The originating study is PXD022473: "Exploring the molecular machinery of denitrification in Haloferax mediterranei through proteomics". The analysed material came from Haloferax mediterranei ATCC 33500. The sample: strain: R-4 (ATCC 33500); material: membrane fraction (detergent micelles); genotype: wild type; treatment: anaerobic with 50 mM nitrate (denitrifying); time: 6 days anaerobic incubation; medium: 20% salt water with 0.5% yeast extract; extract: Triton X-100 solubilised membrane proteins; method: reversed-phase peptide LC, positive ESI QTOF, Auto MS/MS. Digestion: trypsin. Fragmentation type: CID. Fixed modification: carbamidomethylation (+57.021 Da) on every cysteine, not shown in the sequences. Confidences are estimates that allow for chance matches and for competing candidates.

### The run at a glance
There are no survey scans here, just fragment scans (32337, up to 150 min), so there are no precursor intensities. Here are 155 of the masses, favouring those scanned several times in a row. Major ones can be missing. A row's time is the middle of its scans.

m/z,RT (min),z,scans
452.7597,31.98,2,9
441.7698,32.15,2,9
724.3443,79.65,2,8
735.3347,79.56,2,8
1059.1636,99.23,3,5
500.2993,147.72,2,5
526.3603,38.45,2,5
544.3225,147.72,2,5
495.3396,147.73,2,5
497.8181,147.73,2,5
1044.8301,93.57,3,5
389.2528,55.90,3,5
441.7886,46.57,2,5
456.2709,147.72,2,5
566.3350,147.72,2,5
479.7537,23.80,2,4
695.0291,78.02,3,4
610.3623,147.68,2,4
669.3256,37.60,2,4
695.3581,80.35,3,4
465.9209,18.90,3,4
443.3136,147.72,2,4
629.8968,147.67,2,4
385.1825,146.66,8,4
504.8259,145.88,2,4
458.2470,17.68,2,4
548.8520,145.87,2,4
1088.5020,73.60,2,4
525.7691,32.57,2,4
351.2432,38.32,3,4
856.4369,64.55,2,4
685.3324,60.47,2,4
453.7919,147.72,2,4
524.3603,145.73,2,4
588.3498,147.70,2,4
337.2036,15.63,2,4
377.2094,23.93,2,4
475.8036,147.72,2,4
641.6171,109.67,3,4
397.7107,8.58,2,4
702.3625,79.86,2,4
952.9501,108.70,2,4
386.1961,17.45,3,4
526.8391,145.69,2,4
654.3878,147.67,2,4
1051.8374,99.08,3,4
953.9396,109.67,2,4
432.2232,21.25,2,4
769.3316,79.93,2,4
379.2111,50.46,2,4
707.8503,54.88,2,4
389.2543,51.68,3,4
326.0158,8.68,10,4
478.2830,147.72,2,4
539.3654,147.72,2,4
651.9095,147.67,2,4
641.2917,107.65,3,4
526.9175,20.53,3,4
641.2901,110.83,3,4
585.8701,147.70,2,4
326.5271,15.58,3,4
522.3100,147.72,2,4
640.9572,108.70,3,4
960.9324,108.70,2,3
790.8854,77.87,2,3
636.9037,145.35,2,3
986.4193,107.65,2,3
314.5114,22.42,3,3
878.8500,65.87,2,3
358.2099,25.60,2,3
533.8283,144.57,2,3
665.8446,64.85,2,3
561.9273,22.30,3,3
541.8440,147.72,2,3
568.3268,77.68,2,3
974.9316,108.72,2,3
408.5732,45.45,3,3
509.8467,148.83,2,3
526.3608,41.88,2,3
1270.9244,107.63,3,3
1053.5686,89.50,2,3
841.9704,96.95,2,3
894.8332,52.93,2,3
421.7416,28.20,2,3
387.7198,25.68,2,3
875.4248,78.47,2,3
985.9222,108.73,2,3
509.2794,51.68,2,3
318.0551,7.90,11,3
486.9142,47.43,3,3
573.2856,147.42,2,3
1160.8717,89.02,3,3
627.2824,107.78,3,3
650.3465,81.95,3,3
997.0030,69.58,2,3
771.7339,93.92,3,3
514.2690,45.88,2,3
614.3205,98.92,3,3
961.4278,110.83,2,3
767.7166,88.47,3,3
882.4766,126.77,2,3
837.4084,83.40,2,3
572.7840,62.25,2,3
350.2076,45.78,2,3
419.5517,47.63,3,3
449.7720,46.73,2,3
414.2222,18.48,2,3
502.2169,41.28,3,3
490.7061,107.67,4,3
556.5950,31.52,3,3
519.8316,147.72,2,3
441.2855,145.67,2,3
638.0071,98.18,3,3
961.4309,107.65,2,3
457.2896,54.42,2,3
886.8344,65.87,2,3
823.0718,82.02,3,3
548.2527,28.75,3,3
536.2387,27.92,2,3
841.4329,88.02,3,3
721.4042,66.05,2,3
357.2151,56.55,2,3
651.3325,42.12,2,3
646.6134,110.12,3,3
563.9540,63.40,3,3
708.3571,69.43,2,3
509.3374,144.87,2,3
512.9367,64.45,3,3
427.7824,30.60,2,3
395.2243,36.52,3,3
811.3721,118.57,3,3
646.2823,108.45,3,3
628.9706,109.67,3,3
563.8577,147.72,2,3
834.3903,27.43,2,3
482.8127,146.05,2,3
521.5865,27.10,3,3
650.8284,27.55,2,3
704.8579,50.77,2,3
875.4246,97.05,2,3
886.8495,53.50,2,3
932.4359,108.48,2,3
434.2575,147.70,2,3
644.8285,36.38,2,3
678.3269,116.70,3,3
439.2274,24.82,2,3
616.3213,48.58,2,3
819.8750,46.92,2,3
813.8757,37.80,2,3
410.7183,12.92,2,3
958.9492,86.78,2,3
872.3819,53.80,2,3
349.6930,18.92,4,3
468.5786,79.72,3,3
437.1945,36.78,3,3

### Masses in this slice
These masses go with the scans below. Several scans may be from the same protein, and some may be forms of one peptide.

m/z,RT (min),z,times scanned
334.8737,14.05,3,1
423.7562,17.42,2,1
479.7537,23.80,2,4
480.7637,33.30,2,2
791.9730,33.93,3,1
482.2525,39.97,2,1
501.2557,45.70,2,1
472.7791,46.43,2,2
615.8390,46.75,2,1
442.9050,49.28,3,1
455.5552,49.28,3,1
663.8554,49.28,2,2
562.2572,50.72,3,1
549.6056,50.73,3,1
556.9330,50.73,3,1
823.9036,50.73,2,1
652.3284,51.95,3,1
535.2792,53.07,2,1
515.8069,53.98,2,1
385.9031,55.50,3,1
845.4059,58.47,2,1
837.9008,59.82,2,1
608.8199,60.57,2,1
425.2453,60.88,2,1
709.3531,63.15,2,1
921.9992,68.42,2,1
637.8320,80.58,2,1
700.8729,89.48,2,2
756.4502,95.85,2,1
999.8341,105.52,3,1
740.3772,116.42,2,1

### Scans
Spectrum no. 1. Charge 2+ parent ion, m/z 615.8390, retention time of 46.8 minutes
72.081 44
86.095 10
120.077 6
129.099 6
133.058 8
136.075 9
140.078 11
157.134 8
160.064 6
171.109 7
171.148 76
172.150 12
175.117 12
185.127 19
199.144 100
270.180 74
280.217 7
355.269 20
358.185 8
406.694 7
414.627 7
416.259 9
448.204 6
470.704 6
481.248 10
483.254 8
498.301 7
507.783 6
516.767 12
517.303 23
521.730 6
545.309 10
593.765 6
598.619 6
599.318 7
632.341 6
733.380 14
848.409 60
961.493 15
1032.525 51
Candidate peptides:
1. VVAIDTDTGAIR (0.99)
From: Uncharacterized protein (HFX_0970, I3R378)
Matched peaks: 72.081 imm(V), 86.095 imm(L/I), 157.134 AI-CO internal, 171.148 a(2), 172.150 a(2) 13C, 175.117 y(1), 185.127 AI internal, 199.144 b(2), 270.180 b(3), 358.185 y(7)-H2O^2+, 416.259 y(4), 481.248 y(9)^2+, 516.767 y(10)^2+, 517.303 y(5), 632.341 y(6), 733.380 y(7), 848.409 y(8), 961.493 y(9), 1032.525 y(10)

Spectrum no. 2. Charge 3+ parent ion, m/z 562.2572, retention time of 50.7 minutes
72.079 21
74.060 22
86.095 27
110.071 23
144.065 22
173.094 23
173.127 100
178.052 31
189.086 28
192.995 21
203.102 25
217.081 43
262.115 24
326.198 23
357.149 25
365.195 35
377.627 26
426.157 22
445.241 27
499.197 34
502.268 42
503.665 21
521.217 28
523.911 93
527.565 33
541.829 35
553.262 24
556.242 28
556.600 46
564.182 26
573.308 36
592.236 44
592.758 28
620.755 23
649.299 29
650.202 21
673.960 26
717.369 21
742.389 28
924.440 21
Candidate peptides:
1. DTATIDGSLEAAGGNVR plus a potassium ion in place of a proton (+37.956 Da), site not determined (0.40)
From: DUF8173 domain-containing protein (HFX_1243, I3R3Z6), if the peptide is right
Matched peaks: 72.079 imm(V), 74.060 imm(T), 86.095 imm(L/I), 189.086 a(2), 217.081 b(2), 502.268 y(5), 523.911 y(16)^3+, 556.242 prec-H2O^3+, 573.308 y(6), 924.440 y(9)

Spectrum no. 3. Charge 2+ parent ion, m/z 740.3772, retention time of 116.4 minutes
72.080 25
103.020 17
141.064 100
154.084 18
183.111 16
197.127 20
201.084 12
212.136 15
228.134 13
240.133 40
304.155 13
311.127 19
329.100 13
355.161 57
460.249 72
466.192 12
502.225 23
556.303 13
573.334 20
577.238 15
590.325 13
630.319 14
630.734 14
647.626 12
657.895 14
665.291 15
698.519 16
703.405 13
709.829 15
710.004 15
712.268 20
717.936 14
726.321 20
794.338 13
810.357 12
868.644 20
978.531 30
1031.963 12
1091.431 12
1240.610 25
Candidate peptides:
1. [Carbamyl]-PVDFYELLGVER (0.85)
From: Chaperone protein DnaJ (dnaJ2, I3R3E4)
Matched peaks: 72.080 imm(V), 141.064 b(1), 212.136 a(2), 240.133 b(2), 355.161 b(3), 460.249 y(4), 502.225 b(4), 556.303 y(5)-NH3, 573.334 y(5), 665.291 b(5), 794.338 b(6), 978.531 y(8), 1240.610 y(10)

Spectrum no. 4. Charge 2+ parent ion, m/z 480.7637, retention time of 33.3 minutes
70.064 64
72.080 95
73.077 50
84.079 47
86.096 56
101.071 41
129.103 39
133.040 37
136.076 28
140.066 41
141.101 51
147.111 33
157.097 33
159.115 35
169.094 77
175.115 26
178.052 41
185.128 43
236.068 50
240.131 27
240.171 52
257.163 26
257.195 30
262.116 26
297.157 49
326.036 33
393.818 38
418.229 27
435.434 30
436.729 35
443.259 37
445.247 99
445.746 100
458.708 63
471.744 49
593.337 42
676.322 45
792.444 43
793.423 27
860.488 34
Candidate peptides:
1. APAQFTAVR (0.90)
From: Chaperone protein DnaJ (dnaJ2, I3R3E4)
Matched peaks: 70.064 imm(P), 72.080 imm(V), 101.071 imm(Q), 141.101 a(2), 169.094 b(2), 175.115 y(1), 240.131 b(3), 257.163 y(2)-NH3, 436.729 y(8)-NH3^2+, 445.247 y(8)^2+, 445.746 y(8)^2+ 13C, 593.337 y(5), 792.444 y(7)

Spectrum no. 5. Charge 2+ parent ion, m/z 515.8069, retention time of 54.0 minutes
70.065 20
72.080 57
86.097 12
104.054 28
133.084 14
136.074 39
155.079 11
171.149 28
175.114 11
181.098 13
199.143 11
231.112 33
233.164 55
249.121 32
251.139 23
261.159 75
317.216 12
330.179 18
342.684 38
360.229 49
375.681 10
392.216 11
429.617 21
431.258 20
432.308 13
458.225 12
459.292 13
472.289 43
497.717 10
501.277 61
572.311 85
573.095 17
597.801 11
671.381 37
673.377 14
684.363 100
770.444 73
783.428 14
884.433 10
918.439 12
Candidate peptides:
1. FLVVAPASAR (0.90)
From: Prephenate dehydratase (pheA2, I3R1P0)
Matched peaks: 70.065 imm(P), 72.080 imm(V), 86.097 imm(L/I), 171.149 VV-CO internal, 199.143 VV internal, 233.164 a(2), 251.139 y(5)^2+, 261.159 b(2), 360.229 b(3), 459.292 b(4), 501.277 y(5), 572.311 y(6), 671.381 y(7), 770.444 y(8)

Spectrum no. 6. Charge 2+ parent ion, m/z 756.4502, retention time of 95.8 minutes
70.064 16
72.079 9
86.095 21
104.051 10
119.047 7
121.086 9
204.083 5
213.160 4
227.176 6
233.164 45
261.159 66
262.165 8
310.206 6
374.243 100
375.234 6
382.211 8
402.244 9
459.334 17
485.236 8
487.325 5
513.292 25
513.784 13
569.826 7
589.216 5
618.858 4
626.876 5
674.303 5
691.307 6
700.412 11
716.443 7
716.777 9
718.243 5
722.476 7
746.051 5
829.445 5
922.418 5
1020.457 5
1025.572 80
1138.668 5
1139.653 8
Candidate peptides:
1. IFILPVENAIQVR (0.99)
From: Nitrogen regulatory protein GlnK2 (glnK2, B8ZYW1)
Matched peaks: 70.064 imm(P), 72.079 imm(V), 86.095 imm(L/I), 227.176 IL internal, 233.164 a(2), 261.159 b(2), 374.243 b(3), 402.244 y(3), 459.334 a(4), 487.325 b(4), 513.292 y(9)^2+, 569.826 y(10)^2+, 700.412 y(6), 829.445 y(7), 1025.572 y(9), 1138.668 y(10)

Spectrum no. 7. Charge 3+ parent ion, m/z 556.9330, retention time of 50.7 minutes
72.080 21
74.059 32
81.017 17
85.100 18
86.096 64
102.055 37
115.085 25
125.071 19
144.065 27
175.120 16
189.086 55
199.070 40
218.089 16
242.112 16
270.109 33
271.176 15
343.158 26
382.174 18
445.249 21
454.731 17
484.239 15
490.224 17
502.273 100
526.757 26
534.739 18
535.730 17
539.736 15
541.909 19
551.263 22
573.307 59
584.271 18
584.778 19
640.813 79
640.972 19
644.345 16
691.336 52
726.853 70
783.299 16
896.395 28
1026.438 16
Candidate peptides:
1. DTATIDGSLEAAGGNVR + a sodium ion in place of a proton (+21.982 Da) (site open) (0.90)
From: DUF8173 domain-containing protein (HFX_1243, I3R3Z6)
Matched peaks: 72.080 imm(V), 74.059 imm(T), 86.096 imm(L/I), 175.120 y(1), 189.086 a(2), 199.070 b(2)-H2O, 270.109 b(3)-H2O, 445.249 y(4), 454.731 y(9)^2+, 484.239 b(5)-H2O, 502.273 y(5), 526.757 y(11)^2+, 573.307 y(6), 584.271 y(12)^2+, 584.778 y(12)^2+ 13C, 640.813 y(13)^2+, 644.345 y(7), 691.336 y(14)^2+, 726.853 y(15)^2+

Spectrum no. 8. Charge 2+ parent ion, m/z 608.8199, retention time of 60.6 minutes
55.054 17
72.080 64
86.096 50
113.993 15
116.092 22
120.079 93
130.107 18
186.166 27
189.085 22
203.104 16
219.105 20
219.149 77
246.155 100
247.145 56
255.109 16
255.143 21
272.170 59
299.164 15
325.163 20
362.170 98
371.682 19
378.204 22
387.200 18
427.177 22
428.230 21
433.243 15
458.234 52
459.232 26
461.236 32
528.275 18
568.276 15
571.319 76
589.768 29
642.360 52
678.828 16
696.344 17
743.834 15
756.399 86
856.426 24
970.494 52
Candidate peptides:
1. VFDVNALPDAR (0.99)
From: Uncharacterized protein (HFX_0970, I3R378)
Matched peaks: 72.080 imm(V), 86.096 imm(L/I), 120.079 imm(F), 219.149 a(2), 246.155 y(2), 247.145 b(2), 362.170 b(3), 433.243 a(4), 458.234 y(4), 461.236 b(4), 571.319 y(5), 642.360 y(6), 756.399 y(7), 970.494 y(9)

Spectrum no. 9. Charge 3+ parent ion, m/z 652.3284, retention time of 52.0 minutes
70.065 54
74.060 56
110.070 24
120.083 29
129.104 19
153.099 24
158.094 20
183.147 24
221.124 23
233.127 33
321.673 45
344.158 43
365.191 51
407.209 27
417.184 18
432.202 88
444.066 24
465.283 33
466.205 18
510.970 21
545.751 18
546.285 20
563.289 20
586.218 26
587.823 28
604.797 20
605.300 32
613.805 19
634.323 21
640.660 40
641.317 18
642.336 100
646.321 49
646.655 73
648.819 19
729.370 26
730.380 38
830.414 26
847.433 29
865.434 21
Candidate peptides:
1. LLTHPESSPYTSPIPCR (0.90)
From: Uncharacterized protein (HFX_0970, I3R378)
Matched peaks: 70.065 imm(P), 74.060 imm(T), 110.070 imm(H), 158.094 y(1)-NH3, 321.673 y(5)^2+, 365.191 y(6)^2+, 432.202 y(3), 465.283 b(4), 563.289 b(10)^2+, 604.797 b(11)-H2O^2+, 613.805 b(11)^2+, 642.336 y(5), 646.321 prec-H2O^3+, 646.655 prec-NH3^3+, 729.370 y(6), 830.414 y(7), 847.433 b(8)-H2O, 865.434 b(8)

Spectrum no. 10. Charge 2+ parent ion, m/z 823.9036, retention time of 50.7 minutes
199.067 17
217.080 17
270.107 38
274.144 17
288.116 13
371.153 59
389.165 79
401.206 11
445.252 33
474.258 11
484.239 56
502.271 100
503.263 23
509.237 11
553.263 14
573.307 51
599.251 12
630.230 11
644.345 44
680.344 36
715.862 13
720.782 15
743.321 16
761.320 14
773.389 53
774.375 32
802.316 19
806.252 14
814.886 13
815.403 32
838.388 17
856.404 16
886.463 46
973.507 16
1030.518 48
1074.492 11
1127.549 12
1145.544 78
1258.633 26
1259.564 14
Compared with scan 7, the neutral mass is about 21.98 Da lighter. The peaks in common include scan 7's y(4), y(5), y(6) and y(7). Moved by the same mass, divided by the ion's charge: scan 7's y(14)^2+ to 680.344, y(15)^2+ to 715.862.
Candidate peptides:
1. DTATIDGSLEAAGGNVR (0.99)
From: DUF8173 domain-containing protein (HFX_1243, I3R3Z6)
Matched peaks: 217.080 b(2), 270.107 b(3)-H2O, 288.116 b(3), 371.153 b(4)-H2O, 389.165 b(4), 445.252 y(4), 484.239 b(5)-H2O, 502.271 y(5), 573.307 y(6), 644.345 y(7), 680.344 y(14)^2+, 715.862 y(15)^2+, 743.321 b(8)-H2O, 761.320 b(8), 773.389 y(8), 814.886 prec-H2O^2+, 815.403 prec-NH3^2+, 856.404 b(9)-H2O, 886.463 y(9), 973.507 y(10), 1030.518 y(11), 1074.492 b(11), 1127.549 y(12)-H2O, 1145.544 b(12), 1258.633 y(13), 1259.564 b(14)

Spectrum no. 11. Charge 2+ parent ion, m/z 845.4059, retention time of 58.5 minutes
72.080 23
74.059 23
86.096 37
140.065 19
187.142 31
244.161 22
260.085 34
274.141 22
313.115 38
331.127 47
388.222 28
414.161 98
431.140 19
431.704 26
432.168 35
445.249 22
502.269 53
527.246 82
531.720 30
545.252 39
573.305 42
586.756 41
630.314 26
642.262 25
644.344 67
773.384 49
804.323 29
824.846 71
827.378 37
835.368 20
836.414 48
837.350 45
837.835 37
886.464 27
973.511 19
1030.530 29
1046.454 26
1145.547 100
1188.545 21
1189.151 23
Compared with scan 10, this peptide measures about 43.00 Da heavier. The peaks in common include scan 10's y(4), y(5), y(6), y(7), y(8), y(9), y(10) and y(11). Moved by the same mass: that scan's b(2) to 260.085, b(3) to 331.127, b(4) to 432.168, b(8) to 804.323.
Candidate peptides:
1. [Carbamyl]-DTATIDGSLEAAGGNVR (0.90)
From: DUF8173 domain-containing protein (HFX_1243, I3R3Z6)
Matched peaks: 72.080 imm(V), 74.059 imm(T), 86.096 imm(L/I), 260.085 b(2), 313.115 b(3)-H2O, 331.127 b(3), 388.222 y(3), 414.161 b(4)-H2O, 432.168 b(4), 445.249 y(4), 502.269 y(5), 527.246 b(5)-H2O, 545.252 b(5), 573.305 y(6), 642.262 b(6)-H2O, 644.344 y(7), 773.384 y(8), 804.323 b(8), 886.464 y(9), 973.511 y(10), 1030.530 y(11), 1046.454 b(10), 1145.547 y(12)

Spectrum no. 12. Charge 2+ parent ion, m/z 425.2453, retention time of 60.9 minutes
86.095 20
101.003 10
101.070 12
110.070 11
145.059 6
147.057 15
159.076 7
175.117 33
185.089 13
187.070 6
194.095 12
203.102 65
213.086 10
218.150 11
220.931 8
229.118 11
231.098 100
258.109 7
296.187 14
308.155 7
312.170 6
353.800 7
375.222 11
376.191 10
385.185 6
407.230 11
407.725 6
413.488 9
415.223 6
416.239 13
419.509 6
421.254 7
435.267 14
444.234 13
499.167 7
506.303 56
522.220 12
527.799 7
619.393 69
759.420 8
Candidate peptides:
1. TELAFLR (0.98)
From: Uncharacterized protein (HFX_0970, I3R378)
Matched peaks: 86.095 imm(L/I), 175.117 y(1), 203.102 a(2), 213.086 b(2)-H2O, 231.098 b(2), 415.223 b(4), 416.239 prec-H2O^2+, 435.267 y(3), 506.303 y(4), 619.393 y(5)

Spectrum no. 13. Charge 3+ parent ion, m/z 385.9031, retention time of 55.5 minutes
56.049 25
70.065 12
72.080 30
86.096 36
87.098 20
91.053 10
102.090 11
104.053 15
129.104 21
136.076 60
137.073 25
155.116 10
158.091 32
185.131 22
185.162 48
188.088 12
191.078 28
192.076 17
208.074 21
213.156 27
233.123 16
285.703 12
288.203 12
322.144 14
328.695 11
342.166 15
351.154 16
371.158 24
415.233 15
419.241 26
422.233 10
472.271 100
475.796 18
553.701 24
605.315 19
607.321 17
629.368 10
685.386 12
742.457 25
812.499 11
Candidate peptides:
1. LVMAIIRPDK (0.90)
From: Nitrogen regulatory protein GlnK2 (glnK2, B8ZYW1) (or a close relative)
Matched peaks: 70.065 imm(P), 72.080 imm(V), 86.096 imm(L/I), 104.053 imm(M), 129.104 y(1)-H2O, 185.162 a(2), 213.156 b(2), 342.166 y(3)-NH3, 415.233 b(4), 472.271 y(8)^2+, 812.499 y(7)

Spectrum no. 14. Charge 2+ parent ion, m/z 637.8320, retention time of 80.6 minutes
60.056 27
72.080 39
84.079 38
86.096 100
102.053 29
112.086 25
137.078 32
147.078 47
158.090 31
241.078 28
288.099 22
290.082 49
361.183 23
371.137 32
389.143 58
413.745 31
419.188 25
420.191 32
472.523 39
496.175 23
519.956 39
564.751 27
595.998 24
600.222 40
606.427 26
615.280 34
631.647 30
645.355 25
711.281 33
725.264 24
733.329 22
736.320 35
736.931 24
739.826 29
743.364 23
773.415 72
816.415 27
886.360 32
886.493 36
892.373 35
Candidate peptides:
1. ECVLQLLEDR (0.90)
From: HTH iclR-type domain-containing protein (HFX_5241, I3RA13)
Matched peaks: 72.080 imm(V), 86.096 imm(L/I), 102.053 a(1), 112.086 imm(R-NH3), 158.090 y(1)-NH3, 290.082 b(2), 371.137 b(3)-H2O, 389.143 b(3), 419.188 y(3), 645.355 y(5), 743.364 b(6), 773.415 y(6), 886.493 y(7)

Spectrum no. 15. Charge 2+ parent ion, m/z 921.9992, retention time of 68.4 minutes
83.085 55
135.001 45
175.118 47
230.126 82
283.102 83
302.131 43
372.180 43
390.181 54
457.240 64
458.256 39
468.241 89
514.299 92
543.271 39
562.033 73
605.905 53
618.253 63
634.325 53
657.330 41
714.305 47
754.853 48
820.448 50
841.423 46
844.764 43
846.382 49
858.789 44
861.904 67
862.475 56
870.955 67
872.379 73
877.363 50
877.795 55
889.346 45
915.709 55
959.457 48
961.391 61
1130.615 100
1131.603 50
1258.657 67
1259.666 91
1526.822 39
Candidate peptides:
1. TALAEVGAPSLTVTNVSGR (0.60)
From: Nitrogen regulatory protein GlnK2 (glnK2, B8ZYW1) (or a close relative), if the peptide is right
Matched peaks: 175.118 y(1), 468.241 b(5)-H2O, 862.475 y(18)-H2O^2+, 1130.615 y(11), 1258.657 y(13), 1259.666 y(13) 13C

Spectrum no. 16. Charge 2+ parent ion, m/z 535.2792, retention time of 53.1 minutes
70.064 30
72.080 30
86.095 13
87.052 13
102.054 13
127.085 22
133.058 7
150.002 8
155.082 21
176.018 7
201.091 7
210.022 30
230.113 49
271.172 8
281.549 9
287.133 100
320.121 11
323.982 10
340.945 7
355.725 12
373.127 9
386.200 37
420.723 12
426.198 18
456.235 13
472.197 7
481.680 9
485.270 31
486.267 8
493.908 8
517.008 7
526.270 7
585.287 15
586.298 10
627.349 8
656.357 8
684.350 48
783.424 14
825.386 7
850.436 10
Candidate peptides:
1. VGAEDLVVGPN (0.99)
From: DUF8173 domain-containing protein (HFX_1243, I3R3Z6)
Matched peaks: 70.064 imm(P), 72.080 imm(V), 86.095 imm(L/I), 102.054 imm(E), 127.085 GP-CO internal, 133.058 y(1), 155.082 GP internal, 230.113 y(2), 287.133 y(3), 386.200 y(4), 472.197 b(5), 485.270 y(5), 526.270 prec-H2O^2+, 585.287 b(6), 656.357 a(7), 684.350 b(7), 783.424 b(8), 825.386 y(8)-NH3

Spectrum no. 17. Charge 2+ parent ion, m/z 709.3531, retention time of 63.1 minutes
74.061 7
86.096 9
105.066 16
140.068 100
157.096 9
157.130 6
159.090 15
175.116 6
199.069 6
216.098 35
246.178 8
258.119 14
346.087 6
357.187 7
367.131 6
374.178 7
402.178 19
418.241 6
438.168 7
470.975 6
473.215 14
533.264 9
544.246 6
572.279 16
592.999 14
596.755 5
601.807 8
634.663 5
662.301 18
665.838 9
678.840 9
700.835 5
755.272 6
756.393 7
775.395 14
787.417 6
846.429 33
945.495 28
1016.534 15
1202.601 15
Candidate peptides:
1. SQWAVALEDGSVR (0.90)
From: Uncharacterized protein (HFX_0970, I3R378)
Matched peaks: 86.096 imm(L/I), 159.090 imm(W), 175.116 y(1), 199.069 b(2)-NH3, 216.098 b(2), 374.178 a(3), 402.178 b(3), 418.241 y(4), 473.215 b(4), 533.264 y(5), 572.279 b(5), 601.807 y(11)^2+, 662.301 y(6), 665.838 y(12)^2+, 700.835 prec-NH3^2+, 756.393 b(7), 775.395 y(7), 846.429 y(8), 945.495 y(9), 1016.534 y(10), 1202.601 y(11)

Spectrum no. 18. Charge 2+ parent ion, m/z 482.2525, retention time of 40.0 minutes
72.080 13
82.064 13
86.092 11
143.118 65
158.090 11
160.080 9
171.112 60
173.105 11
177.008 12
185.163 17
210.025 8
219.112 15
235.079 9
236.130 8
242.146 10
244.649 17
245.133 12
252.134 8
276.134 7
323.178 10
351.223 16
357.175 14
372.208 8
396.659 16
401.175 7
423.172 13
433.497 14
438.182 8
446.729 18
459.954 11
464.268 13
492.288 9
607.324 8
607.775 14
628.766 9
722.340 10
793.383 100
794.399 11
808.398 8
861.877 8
Candidate peptides:
1. AVADDVAFR (0.90)
From: Prephenate dehydratase (pheA2, I3R1P0)
Matched peaks: 72.080 imm(V), 143.118 a(2), 158.090 y(1)-NH3, 171.112 b(2), 219.112 AF internal, 242.146 b(3), 357.175 b(4), 446.729 y(8)^2+, 492.288 y(4), 607.324 y(5), 722.340 y(6), 793.383 y(7)

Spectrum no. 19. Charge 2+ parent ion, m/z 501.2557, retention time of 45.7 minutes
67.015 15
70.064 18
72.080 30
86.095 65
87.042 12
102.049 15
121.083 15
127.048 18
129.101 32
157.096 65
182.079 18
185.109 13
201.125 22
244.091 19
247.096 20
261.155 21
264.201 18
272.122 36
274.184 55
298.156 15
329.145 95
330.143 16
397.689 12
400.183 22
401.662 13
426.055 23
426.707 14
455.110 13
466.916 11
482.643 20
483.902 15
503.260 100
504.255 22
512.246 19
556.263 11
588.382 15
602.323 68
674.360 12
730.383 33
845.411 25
Candidate peptides:
1. [Carbamyl]-LDGAVGGDVR (0.90)
From: DUF8173 domain-containing protein (HFX_1243, I3R3Z6)
Matched peaks: 72.080 imm(V), 86.095 imm(L/I), 129.101 a(1), 157.096 b(1), 244.091 DGA internal, 272.122 b(2), 274.184 y(2), 329.145 b(3), 400.183 b(4), 503.260 y(5), 556.263 b(6), 602.323 y(6), 730.383 y(8), 845.411 y(9)

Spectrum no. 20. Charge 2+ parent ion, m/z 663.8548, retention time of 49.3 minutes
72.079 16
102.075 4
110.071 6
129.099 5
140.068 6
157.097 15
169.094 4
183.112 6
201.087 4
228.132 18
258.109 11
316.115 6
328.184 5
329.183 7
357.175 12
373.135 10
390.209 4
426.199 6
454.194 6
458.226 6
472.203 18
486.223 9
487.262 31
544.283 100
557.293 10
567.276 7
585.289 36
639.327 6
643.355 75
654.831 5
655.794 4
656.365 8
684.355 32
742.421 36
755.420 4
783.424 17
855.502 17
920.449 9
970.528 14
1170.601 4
Compared with scan 16, the neutral mass is about 257.15 Da heavier. Recurring here: that scan's b(5), b(6), b(7) and b(8). Moved by the same mass: that scan's y(1) to 390.209 (y(3) here), y(2) to 487.262 (y(4) here), y(3) to 544.283 (y(5) here), y(4) to 643.355 (y(6) here), y(5) to 742.421 (y(7) here).
Candidate peptides:
1. VGAEDLVVGPNTR (0.99)
From: DUF8173 domain-containing protein (HFX_1243, I3R3Z6)
Matched peaks: 72.079 imm(V), 157.097 b(2), 201.087 AE internal, 228.132 b(3), 258.109 GAE internal, 316.115 AED internal, 328.184 DLV internal, 329.183 a(4), 357.175 b(4), 373.135 GAED internal, 390.209 y(3), 454.194 b(5)-H2O, 472.203 b(5), 487.262 y(4), 544.283 y(5), 557.293 a(6), 567.276 b(6)-H2O, 585.289 b(6), 643.355 y(6), 684.355 b(7), 742.421 y(7), 783.424 b(8), 855.502 y(8), 970.528 y(9), 1170.601 y(11)

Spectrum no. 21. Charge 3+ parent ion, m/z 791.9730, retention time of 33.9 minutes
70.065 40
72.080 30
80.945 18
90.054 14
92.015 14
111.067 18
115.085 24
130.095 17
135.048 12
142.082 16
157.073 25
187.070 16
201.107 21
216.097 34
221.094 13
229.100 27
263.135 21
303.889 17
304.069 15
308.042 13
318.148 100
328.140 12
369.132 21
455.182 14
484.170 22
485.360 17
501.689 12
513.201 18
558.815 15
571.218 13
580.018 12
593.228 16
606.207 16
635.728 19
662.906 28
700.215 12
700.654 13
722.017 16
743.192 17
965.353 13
Candidate peptides:
1. GESGHDGDDDVGAADEGSQEGAPMA (0.60)
From: DUF8173 domain-containing protein (HFX_1243, I3R3Z6), if the peptide is right
Matched peaks: 70.065 imm(P), 72.080 imm(V), 90.054 y(1), 187.070 b(2), 221.094 y(2), 318.148 y(3), 369.132 b(8)-H2O^2+

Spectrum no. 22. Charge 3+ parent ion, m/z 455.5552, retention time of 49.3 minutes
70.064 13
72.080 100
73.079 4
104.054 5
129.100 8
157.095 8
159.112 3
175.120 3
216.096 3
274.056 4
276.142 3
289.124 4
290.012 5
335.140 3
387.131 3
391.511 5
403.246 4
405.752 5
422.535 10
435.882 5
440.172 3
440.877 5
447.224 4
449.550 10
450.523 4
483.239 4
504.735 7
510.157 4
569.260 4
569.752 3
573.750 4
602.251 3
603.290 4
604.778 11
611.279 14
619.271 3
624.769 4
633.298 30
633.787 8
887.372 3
Candidate peptides:
1. VGAEDLVVGPNTR with a calcium ion in place of two protons (+37.947 Da); the site is not settled (0.90)
From: DUF8173 domain-containing protein (HFX_1243, I3R3Z6)
Matched peaks: 70.064 imm(P), 72.080 imm(V), 129.100 a(2), 157.095 b(2), 175.120 y(1), 216.096 NT internal, 449.550 prec-H2O^3+, 504.735 y(9)^2+, 510.157 b(5), 569.260 y(10)^2+, 604.778 y(11)^2+, 624.769 y(12)-NH3^2+, 633.298 y(12)^2+

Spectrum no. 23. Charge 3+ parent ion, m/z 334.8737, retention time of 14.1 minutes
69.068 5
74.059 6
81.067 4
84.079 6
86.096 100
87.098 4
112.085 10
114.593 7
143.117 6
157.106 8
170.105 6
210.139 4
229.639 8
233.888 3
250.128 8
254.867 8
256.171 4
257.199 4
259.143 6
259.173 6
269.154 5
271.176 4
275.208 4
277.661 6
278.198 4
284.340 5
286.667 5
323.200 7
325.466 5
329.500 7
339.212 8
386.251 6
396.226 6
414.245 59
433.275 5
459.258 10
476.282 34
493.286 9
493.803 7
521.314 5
Candidate peptides: no confident match

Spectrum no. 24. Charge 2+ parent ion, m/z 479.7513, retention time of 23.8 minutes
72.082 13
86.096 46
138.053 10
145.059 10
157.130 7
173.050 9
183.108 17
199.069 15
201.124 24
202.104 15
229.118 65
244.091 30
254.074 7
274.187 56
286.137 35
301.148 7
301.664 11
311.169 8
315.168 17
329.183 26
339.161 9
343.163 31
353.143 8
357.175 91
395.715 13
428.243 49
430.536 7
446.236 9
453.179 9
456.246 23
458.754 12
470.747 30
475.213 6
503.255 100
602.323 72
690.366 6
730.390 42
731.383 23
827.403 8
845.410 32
Compared with scan 19, the neutral mass is about 43.01 Da lighter. The peaks in common include that scan's y(2), y(5), y(6), y(8) and y(9). Shifted by that mass: that scan's b(2) to 229.118, b(3) to 286.137, b(4) to 357.175.
Candidate peptides:
1. LDGAVGGDVR (0.99)
From: DUF8173 domain-containing protein (HFX_1243, I3R3Z6)
Matched peaks: 72.082 imm(V), 86.096 imm(L/I), 201.124 a(2), 229.118 b(2), 244.091 DGA internal, 274.187 y(2), 286.137 b(3), 301.664 y(6)^2+, 329.183 a(4), 339.161 b(4)-H2O, 343.163 DGAV internal, 357.175 b(4), 446.236 y(4), 456.246 b(5), 470.747 prec-H2O^2+, 503.255 y(5), 602.323 y(6), 730.390 y(8), 827.403 y(9)-H2O, 845.410 y(9)

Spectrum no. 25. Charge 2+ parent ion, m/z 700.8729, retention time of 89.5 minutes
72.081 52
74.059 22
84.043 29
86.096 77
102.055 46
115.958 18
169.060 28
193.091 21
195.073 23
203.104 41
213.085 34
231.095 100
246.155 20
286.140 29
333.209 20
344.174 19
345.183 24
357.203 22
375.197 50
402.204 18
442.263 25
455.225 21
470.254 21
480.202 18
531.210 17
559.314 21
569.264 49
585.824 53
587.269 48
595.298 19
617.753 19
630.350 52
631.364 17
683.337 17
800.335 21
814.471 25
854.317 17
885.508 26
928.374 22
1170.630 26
Candidate peptides:
1. TELGDAIAALAEAR (0.99)
From: Molybdenum cofactor biosynthesis protein MoeA (BM92_12355, A0A059TT42)
Matched peaks: 74.059 a(1), 84.043 imm(E-H2O), 86.096 imm(L/I), 102.055 imm(E), 203.104 a(2), 213.085 b(2)-H2O, 231.095 b(2), 246.155 y(2), 286.140 LGD internal, 344.174 b(3), 375.197 y(3), 559.314 y(5), 585.824 y(12)^2+, 587.269 b(6), 630.350 y(6), 814.471 y(8), 885.508 y(9), 1170.630 y(12)

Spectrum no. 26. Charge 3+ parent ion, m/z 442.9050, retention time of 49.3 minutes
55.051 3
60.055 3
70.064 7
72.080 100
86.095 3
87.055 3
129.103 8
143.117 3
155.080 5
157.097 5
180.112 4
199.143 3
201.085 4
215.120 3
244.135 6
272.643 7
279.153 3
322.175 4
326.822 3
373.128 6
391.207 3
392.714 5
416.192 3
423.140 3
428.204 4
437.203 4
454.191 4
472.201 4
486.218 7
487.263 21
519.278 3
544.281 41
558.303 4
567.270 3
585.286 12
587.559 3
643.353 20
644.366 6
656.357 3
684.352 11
Same neutral mass as scan 20, in a different charge state and at about the same time. Shared peaks include scan 20's b(2), b(5), b(6), b(7), y(4), y(5) and y(6).
Candidate peptides:
1. VGAEDLVVGPNTR (0.99)
From: DUF8173 domain-containing protein (HFX_1243, I3R3Z6)
Matched peaks: 70.064 imm(P), 72.080 imm(V), 86.095 imm(L/I), 87.055 imm(N), 129.103 a(2), 155.080 GP internal, 157.097 b(2), 199.143 VV internal, 201.085 AE internal, 244.135 y(4)^2+, 272.643 y(5)^2+, 322.175 y(6)^2+, 454.191 b(5)-H2O, 472.201 b(5), 487.263 y(4), 544.281 y(5), 567.270 b(6)-H2O, 585.286 b(6), 643.353 y(6), 656.357 a(7), 684.352 b(7)

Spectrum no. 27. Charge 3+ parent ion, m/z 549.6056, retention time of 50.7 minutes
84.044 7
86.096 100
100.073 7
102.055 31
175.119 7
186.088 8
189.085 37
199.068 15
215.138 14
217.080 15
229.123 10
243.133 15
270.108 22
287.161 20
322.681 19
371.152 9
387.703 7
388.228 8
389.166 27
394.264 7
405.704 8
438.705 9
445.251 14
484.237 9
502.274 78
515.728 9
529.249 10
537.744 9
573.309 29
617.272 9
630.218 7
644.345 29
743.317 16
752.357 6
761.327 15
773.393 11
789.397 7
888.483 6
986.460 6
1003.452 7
The same neutral mass as scan 10, at another charge and at about the same time. Shared peaks include scan 10's b(2), b(4), b(8), y(4), y(5), y(6), y(7) and y(8).
Candidate peptides:
1. DTATIDGSLEAAGGNVR (0.99)
From: DUF8173 domain-containing protein (HFX_1243, I3R3Z6)
Matched peaks: 84.044 imm(E-H2O), 86.096 imm(L/I), 102.055 imm(E), 175.119 y(1), 186.088 AGG internal, 189.085 a(2), 199.068 b(2)-H2O, 215.138 TI internal, 217.080 b(2), 243.133 LE internal, 270.108 b(3)-H2O, 287.161 y(6)^2+, 322.681 y(7)^2+, 371.152 b(4)-H2O, 388.228 y(3), 389.166 b(4), 445.251 y(4), 484.237 b(5)-H2O, 502.274 y(5), 573.309 y(6), 617.272 b(6), 644.345 y(7), 743.317 b(8)-H2O, 761.327 b(8), 773.393 y(8), 1003.452 b(10)

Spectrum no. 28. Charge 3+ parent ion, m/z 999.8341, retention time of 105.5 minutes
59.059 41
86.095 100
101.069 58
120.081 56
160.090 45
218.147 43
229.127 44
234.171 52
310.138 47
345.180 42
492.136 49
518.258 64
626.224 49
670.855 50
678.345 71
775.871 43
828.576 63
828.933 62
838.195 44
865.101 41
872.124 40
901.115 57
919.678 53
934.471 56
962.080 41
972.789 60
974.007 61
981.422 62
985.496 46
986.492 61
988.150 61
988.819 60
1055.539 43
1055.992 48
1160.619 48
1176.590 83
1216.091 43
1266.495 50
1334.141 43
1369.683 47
Candidate peptides: no reliable match

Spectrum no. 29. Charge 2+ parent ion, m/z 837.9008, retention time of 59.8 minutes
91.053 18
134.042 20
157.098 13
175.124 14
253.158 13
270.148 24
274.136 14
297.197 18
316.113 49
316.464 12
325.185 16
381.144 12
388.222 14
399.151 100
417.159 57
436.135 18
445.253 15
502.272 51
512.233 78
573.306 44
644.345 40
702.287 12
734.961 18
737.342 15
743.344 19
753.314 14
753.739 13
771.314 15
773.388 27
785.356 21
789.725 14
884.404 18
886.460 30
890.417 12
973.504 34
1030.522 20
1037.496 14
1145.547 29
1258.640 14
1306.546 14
Compared with scan 27, the neutral mass is about 27.99 Da heavier. Recurring here: that scan's y(4), y(5), y(6), y(7) and y(8). Moved by the same mass: that scan's b(4) to 417.159.
Candidate peptides:
1. [Formyl]-DTATIDGSLEAAGGNVR (0.90)
From: DUF8173 domain-containing protein (HFX_1243, I3R3Z6)
Matched peaks: 316.113 b(3), 399.151 b(4)-H2O, 417.159 b(4), 445.253 y(4), 502.272 y(5), 512.233 b(5)-H2O, 573.306 y(6), 644.345 y(7), 702.287 b(7), 771.314 b(8)-H2O, 773.388 y(8), 884.404 b(9)-H2O, 886.460 y(9), 973.504 y(10), 1030.522 y(11), 1145.547 y(12), 1258.640 y(13)

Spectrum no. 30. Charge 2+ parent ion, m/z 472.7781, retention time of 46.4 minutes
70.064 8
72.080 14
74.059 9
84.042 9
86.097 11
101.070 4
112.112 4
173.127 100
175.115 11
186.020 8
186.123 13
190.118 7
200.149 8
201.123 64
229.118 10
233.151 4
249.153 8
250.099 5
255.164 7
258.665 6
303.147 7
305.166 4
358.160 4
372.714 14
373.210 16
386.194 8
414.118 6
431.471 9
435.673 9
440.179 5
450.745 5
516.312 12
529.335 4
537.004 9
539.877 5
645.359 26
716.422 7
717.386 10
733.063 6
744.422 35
Candidate peptides:
1. TVVELVER (0.90)
From: Gas vesicle protein O (gvpO, Q02240)
Matched peaks: 72.080 imm(V), 74.059 a(1), 86.097 imm(L/I), 173.127 a(2), 201.123 b(2), 229.118 VE internal, 258.665 y(4)^2+, 372.714 y(6)^2+, 516.312 y(4), 645.359 y(5), 744.422 y(6)

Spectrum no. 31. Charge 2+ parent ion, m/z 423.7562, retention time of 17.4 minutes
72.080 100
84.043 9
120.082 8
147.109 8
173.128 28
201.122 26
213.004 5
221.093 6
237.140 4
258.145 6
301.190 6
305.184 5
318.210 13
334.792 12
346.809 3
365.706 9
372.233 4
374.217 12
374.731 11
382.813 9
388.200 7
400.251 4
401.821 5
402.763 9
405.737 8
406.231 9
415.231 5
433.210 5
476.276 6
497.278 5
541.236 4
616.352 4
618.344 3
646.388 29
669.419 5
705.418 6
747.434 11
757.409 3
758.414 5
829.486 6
Candidate peptides:
1. VTGLGTK[Carbamyl]K (0.55)
2. VTGLGTKK[Carbamyl] (0.35)
From: DUF8173 domain-containing protein (HFX_1243, I3R3Z6)
Matched peaks for the leading candidate: 72.080 imm(V), 147.109 y(1), 173.128 a(2), 201.122 b(2), 258.145 b(3), 301.190 y(2)-NH3, 318.210 y(2), 365.706 y(7)-NH3^2+, 374.217 y(7)^2+, 476.276 y(4), 646.388 y(6), 747.434 y(7)

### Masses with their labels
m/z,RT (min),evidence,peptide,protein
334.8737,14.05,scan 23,no label,-
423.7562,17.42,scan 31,VTGLGTK[Carbamyl]K (site uncertain),DUF8173 domain-containing protein (I3R3Z6)
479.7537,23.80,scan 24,LDGAVGGDVR,DUF8173 domain-containing protein (I3R3Z6)
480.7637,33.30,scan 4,APAQFTAVR,dnaJ2
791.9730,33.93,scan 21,GESGHDGDDDVGAADEGSQEGAPMA (uncertain),"DUF8173 domain-containing protein (I3R3Z6), if the peptide is right"
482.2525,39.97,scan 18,AVADDVAFR,pheA2
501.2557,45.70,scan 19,[Carbamyl]-LDGAVGGDVR,DUF8173 domain-containing protein (I3R3Z6)
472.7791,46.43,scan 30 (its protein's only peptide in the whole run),TVVELVER,gvpO (rests on one peptide)
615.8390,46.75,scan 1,VVAIDTDTGAIR,Uncharacterized protein (I3R378)
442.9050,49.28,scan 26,VGAEDLVVGPNTR,DUF8173 domain-containing protein (I3R3Z6)
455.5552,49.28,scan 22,VGAEDLVVGPNTR with a calcium ion in place of two protons (+37.947 Da); the site is not settled,DUF8173 domain-containing protein (I3R3Z6)
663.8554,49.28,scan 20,VGAEDLVVGPNTR,DUF8173 domain-containing protein (I3R3Z6)
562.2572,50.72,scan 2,DTATIDGSLEAAGGNVR with a potassium ion in place of a proton (+37.956 Da) (unlocalised) (only a guess),"DUF8173 domain-containing protein (I3R3Z6), if the peptide is right"
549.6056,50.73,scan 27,DTATIDGSLEAAGGNVR,DUF8173 domain-containing protein (I3R3Z6)
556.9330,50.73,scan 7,DTATIDGSLEAAGGNVR + a sodium ion in place of a proton (+21.982 Da) (site open),DUF8173 domain-containing protein (I3R3Z6)
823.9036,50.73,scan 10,DTATIDGSLEAAGGNVR,DUF8173 domain-containing protein (I3R3Z6)
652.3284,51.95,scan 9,LLTHPESSPYTSPIPCR,Uncharacterized protein (I3R378)
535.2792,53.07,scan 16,VGAEDLVVGPN,DUF8173 domain-containing protein (I3R3Z6)
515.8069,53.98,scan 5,FLVVAPASAR,pheA2
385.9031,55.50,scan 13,LVMAIIRPDK,glnK2 (or a close relative)
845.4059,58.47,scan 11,[Carbamyl]-DTATIDGSLEAAGGNVR,DUF8173 domain-containing protein (I3R3Z6)
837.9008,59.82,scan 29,[Formyl]-DTATIDGSLEAAGGNVR,DUF8173 domain-containing protein (I3R3Z6)
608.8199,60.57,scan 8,VFDVNALPDAR,Uncharacterized protein (I3R378)
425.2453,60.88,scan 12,TELAFLR,Uncharacterized protein (I3R378)
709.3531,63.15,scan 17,SQWAVALEDGSVR,Uncharacterized protein (I3R378)
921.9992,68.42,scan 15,TALAEVGAPSLTVTNVSGR (uncertain),"glnK2 (or a close relative), if the peptide is right"
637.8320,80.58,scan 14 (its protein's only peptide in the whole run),ECVLQLLEDR,HTH iclR-type domain-containing protein (I3RA13) (rests on one peptide)
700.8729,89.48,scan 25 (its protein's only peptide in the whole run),TELGDAIAALAEAR,Molybdenum cofactor biosynthesis protein MoeA (A0A059TT42) (rests on one peptide)
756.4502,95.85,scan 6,IFILPVENAIQVR,glnK2
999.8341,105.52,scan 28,no label,-
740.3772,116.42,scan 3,[Carbamyl]-PVDFYELLGVER,dnaJ2

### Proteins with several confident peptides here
- Scans 1, 8, 9, 12 and 17: 5 peptides of Uncharacterized protein (HFX_0970, I3R378). These scans cover residues 105-117, 149-165, 201-211, 294-305 and 399-405 of its 451 residues.
- Scans 3 and 4: 2 peptides of Chaperone protein DnaJ (dnaJ2, I3R3E4). These scans cover residues 2-13 and 41-49 of its 373 residues.
- Scans 5 and 18: 2 peptides of Prephenate dehydratase (pheA2, I3R1P0). These scans cover residues 19-27 and 165-174 of its 268 residues.
- Scans 6 and 13: 2 peptides of Nitrogen regulatory protein GlnK2 (glnK2, B8ZYW1). These scans cover residues 14-23 and 102-114 of its 123 residues. 1 of the peptides could also come from a close relative. Scan 15 may belong here too.
- Scans 7, 10, 11, 16, 19, 20, 22, 24, 26, 27, 29 and 31: 5 peptides of DUF8173 domain-containing protein (HFX_1243, I3R3Z6). These scans cover residues 115-154 and 237-244 of its 376 residues. Scans 2 and 21 may belong here too.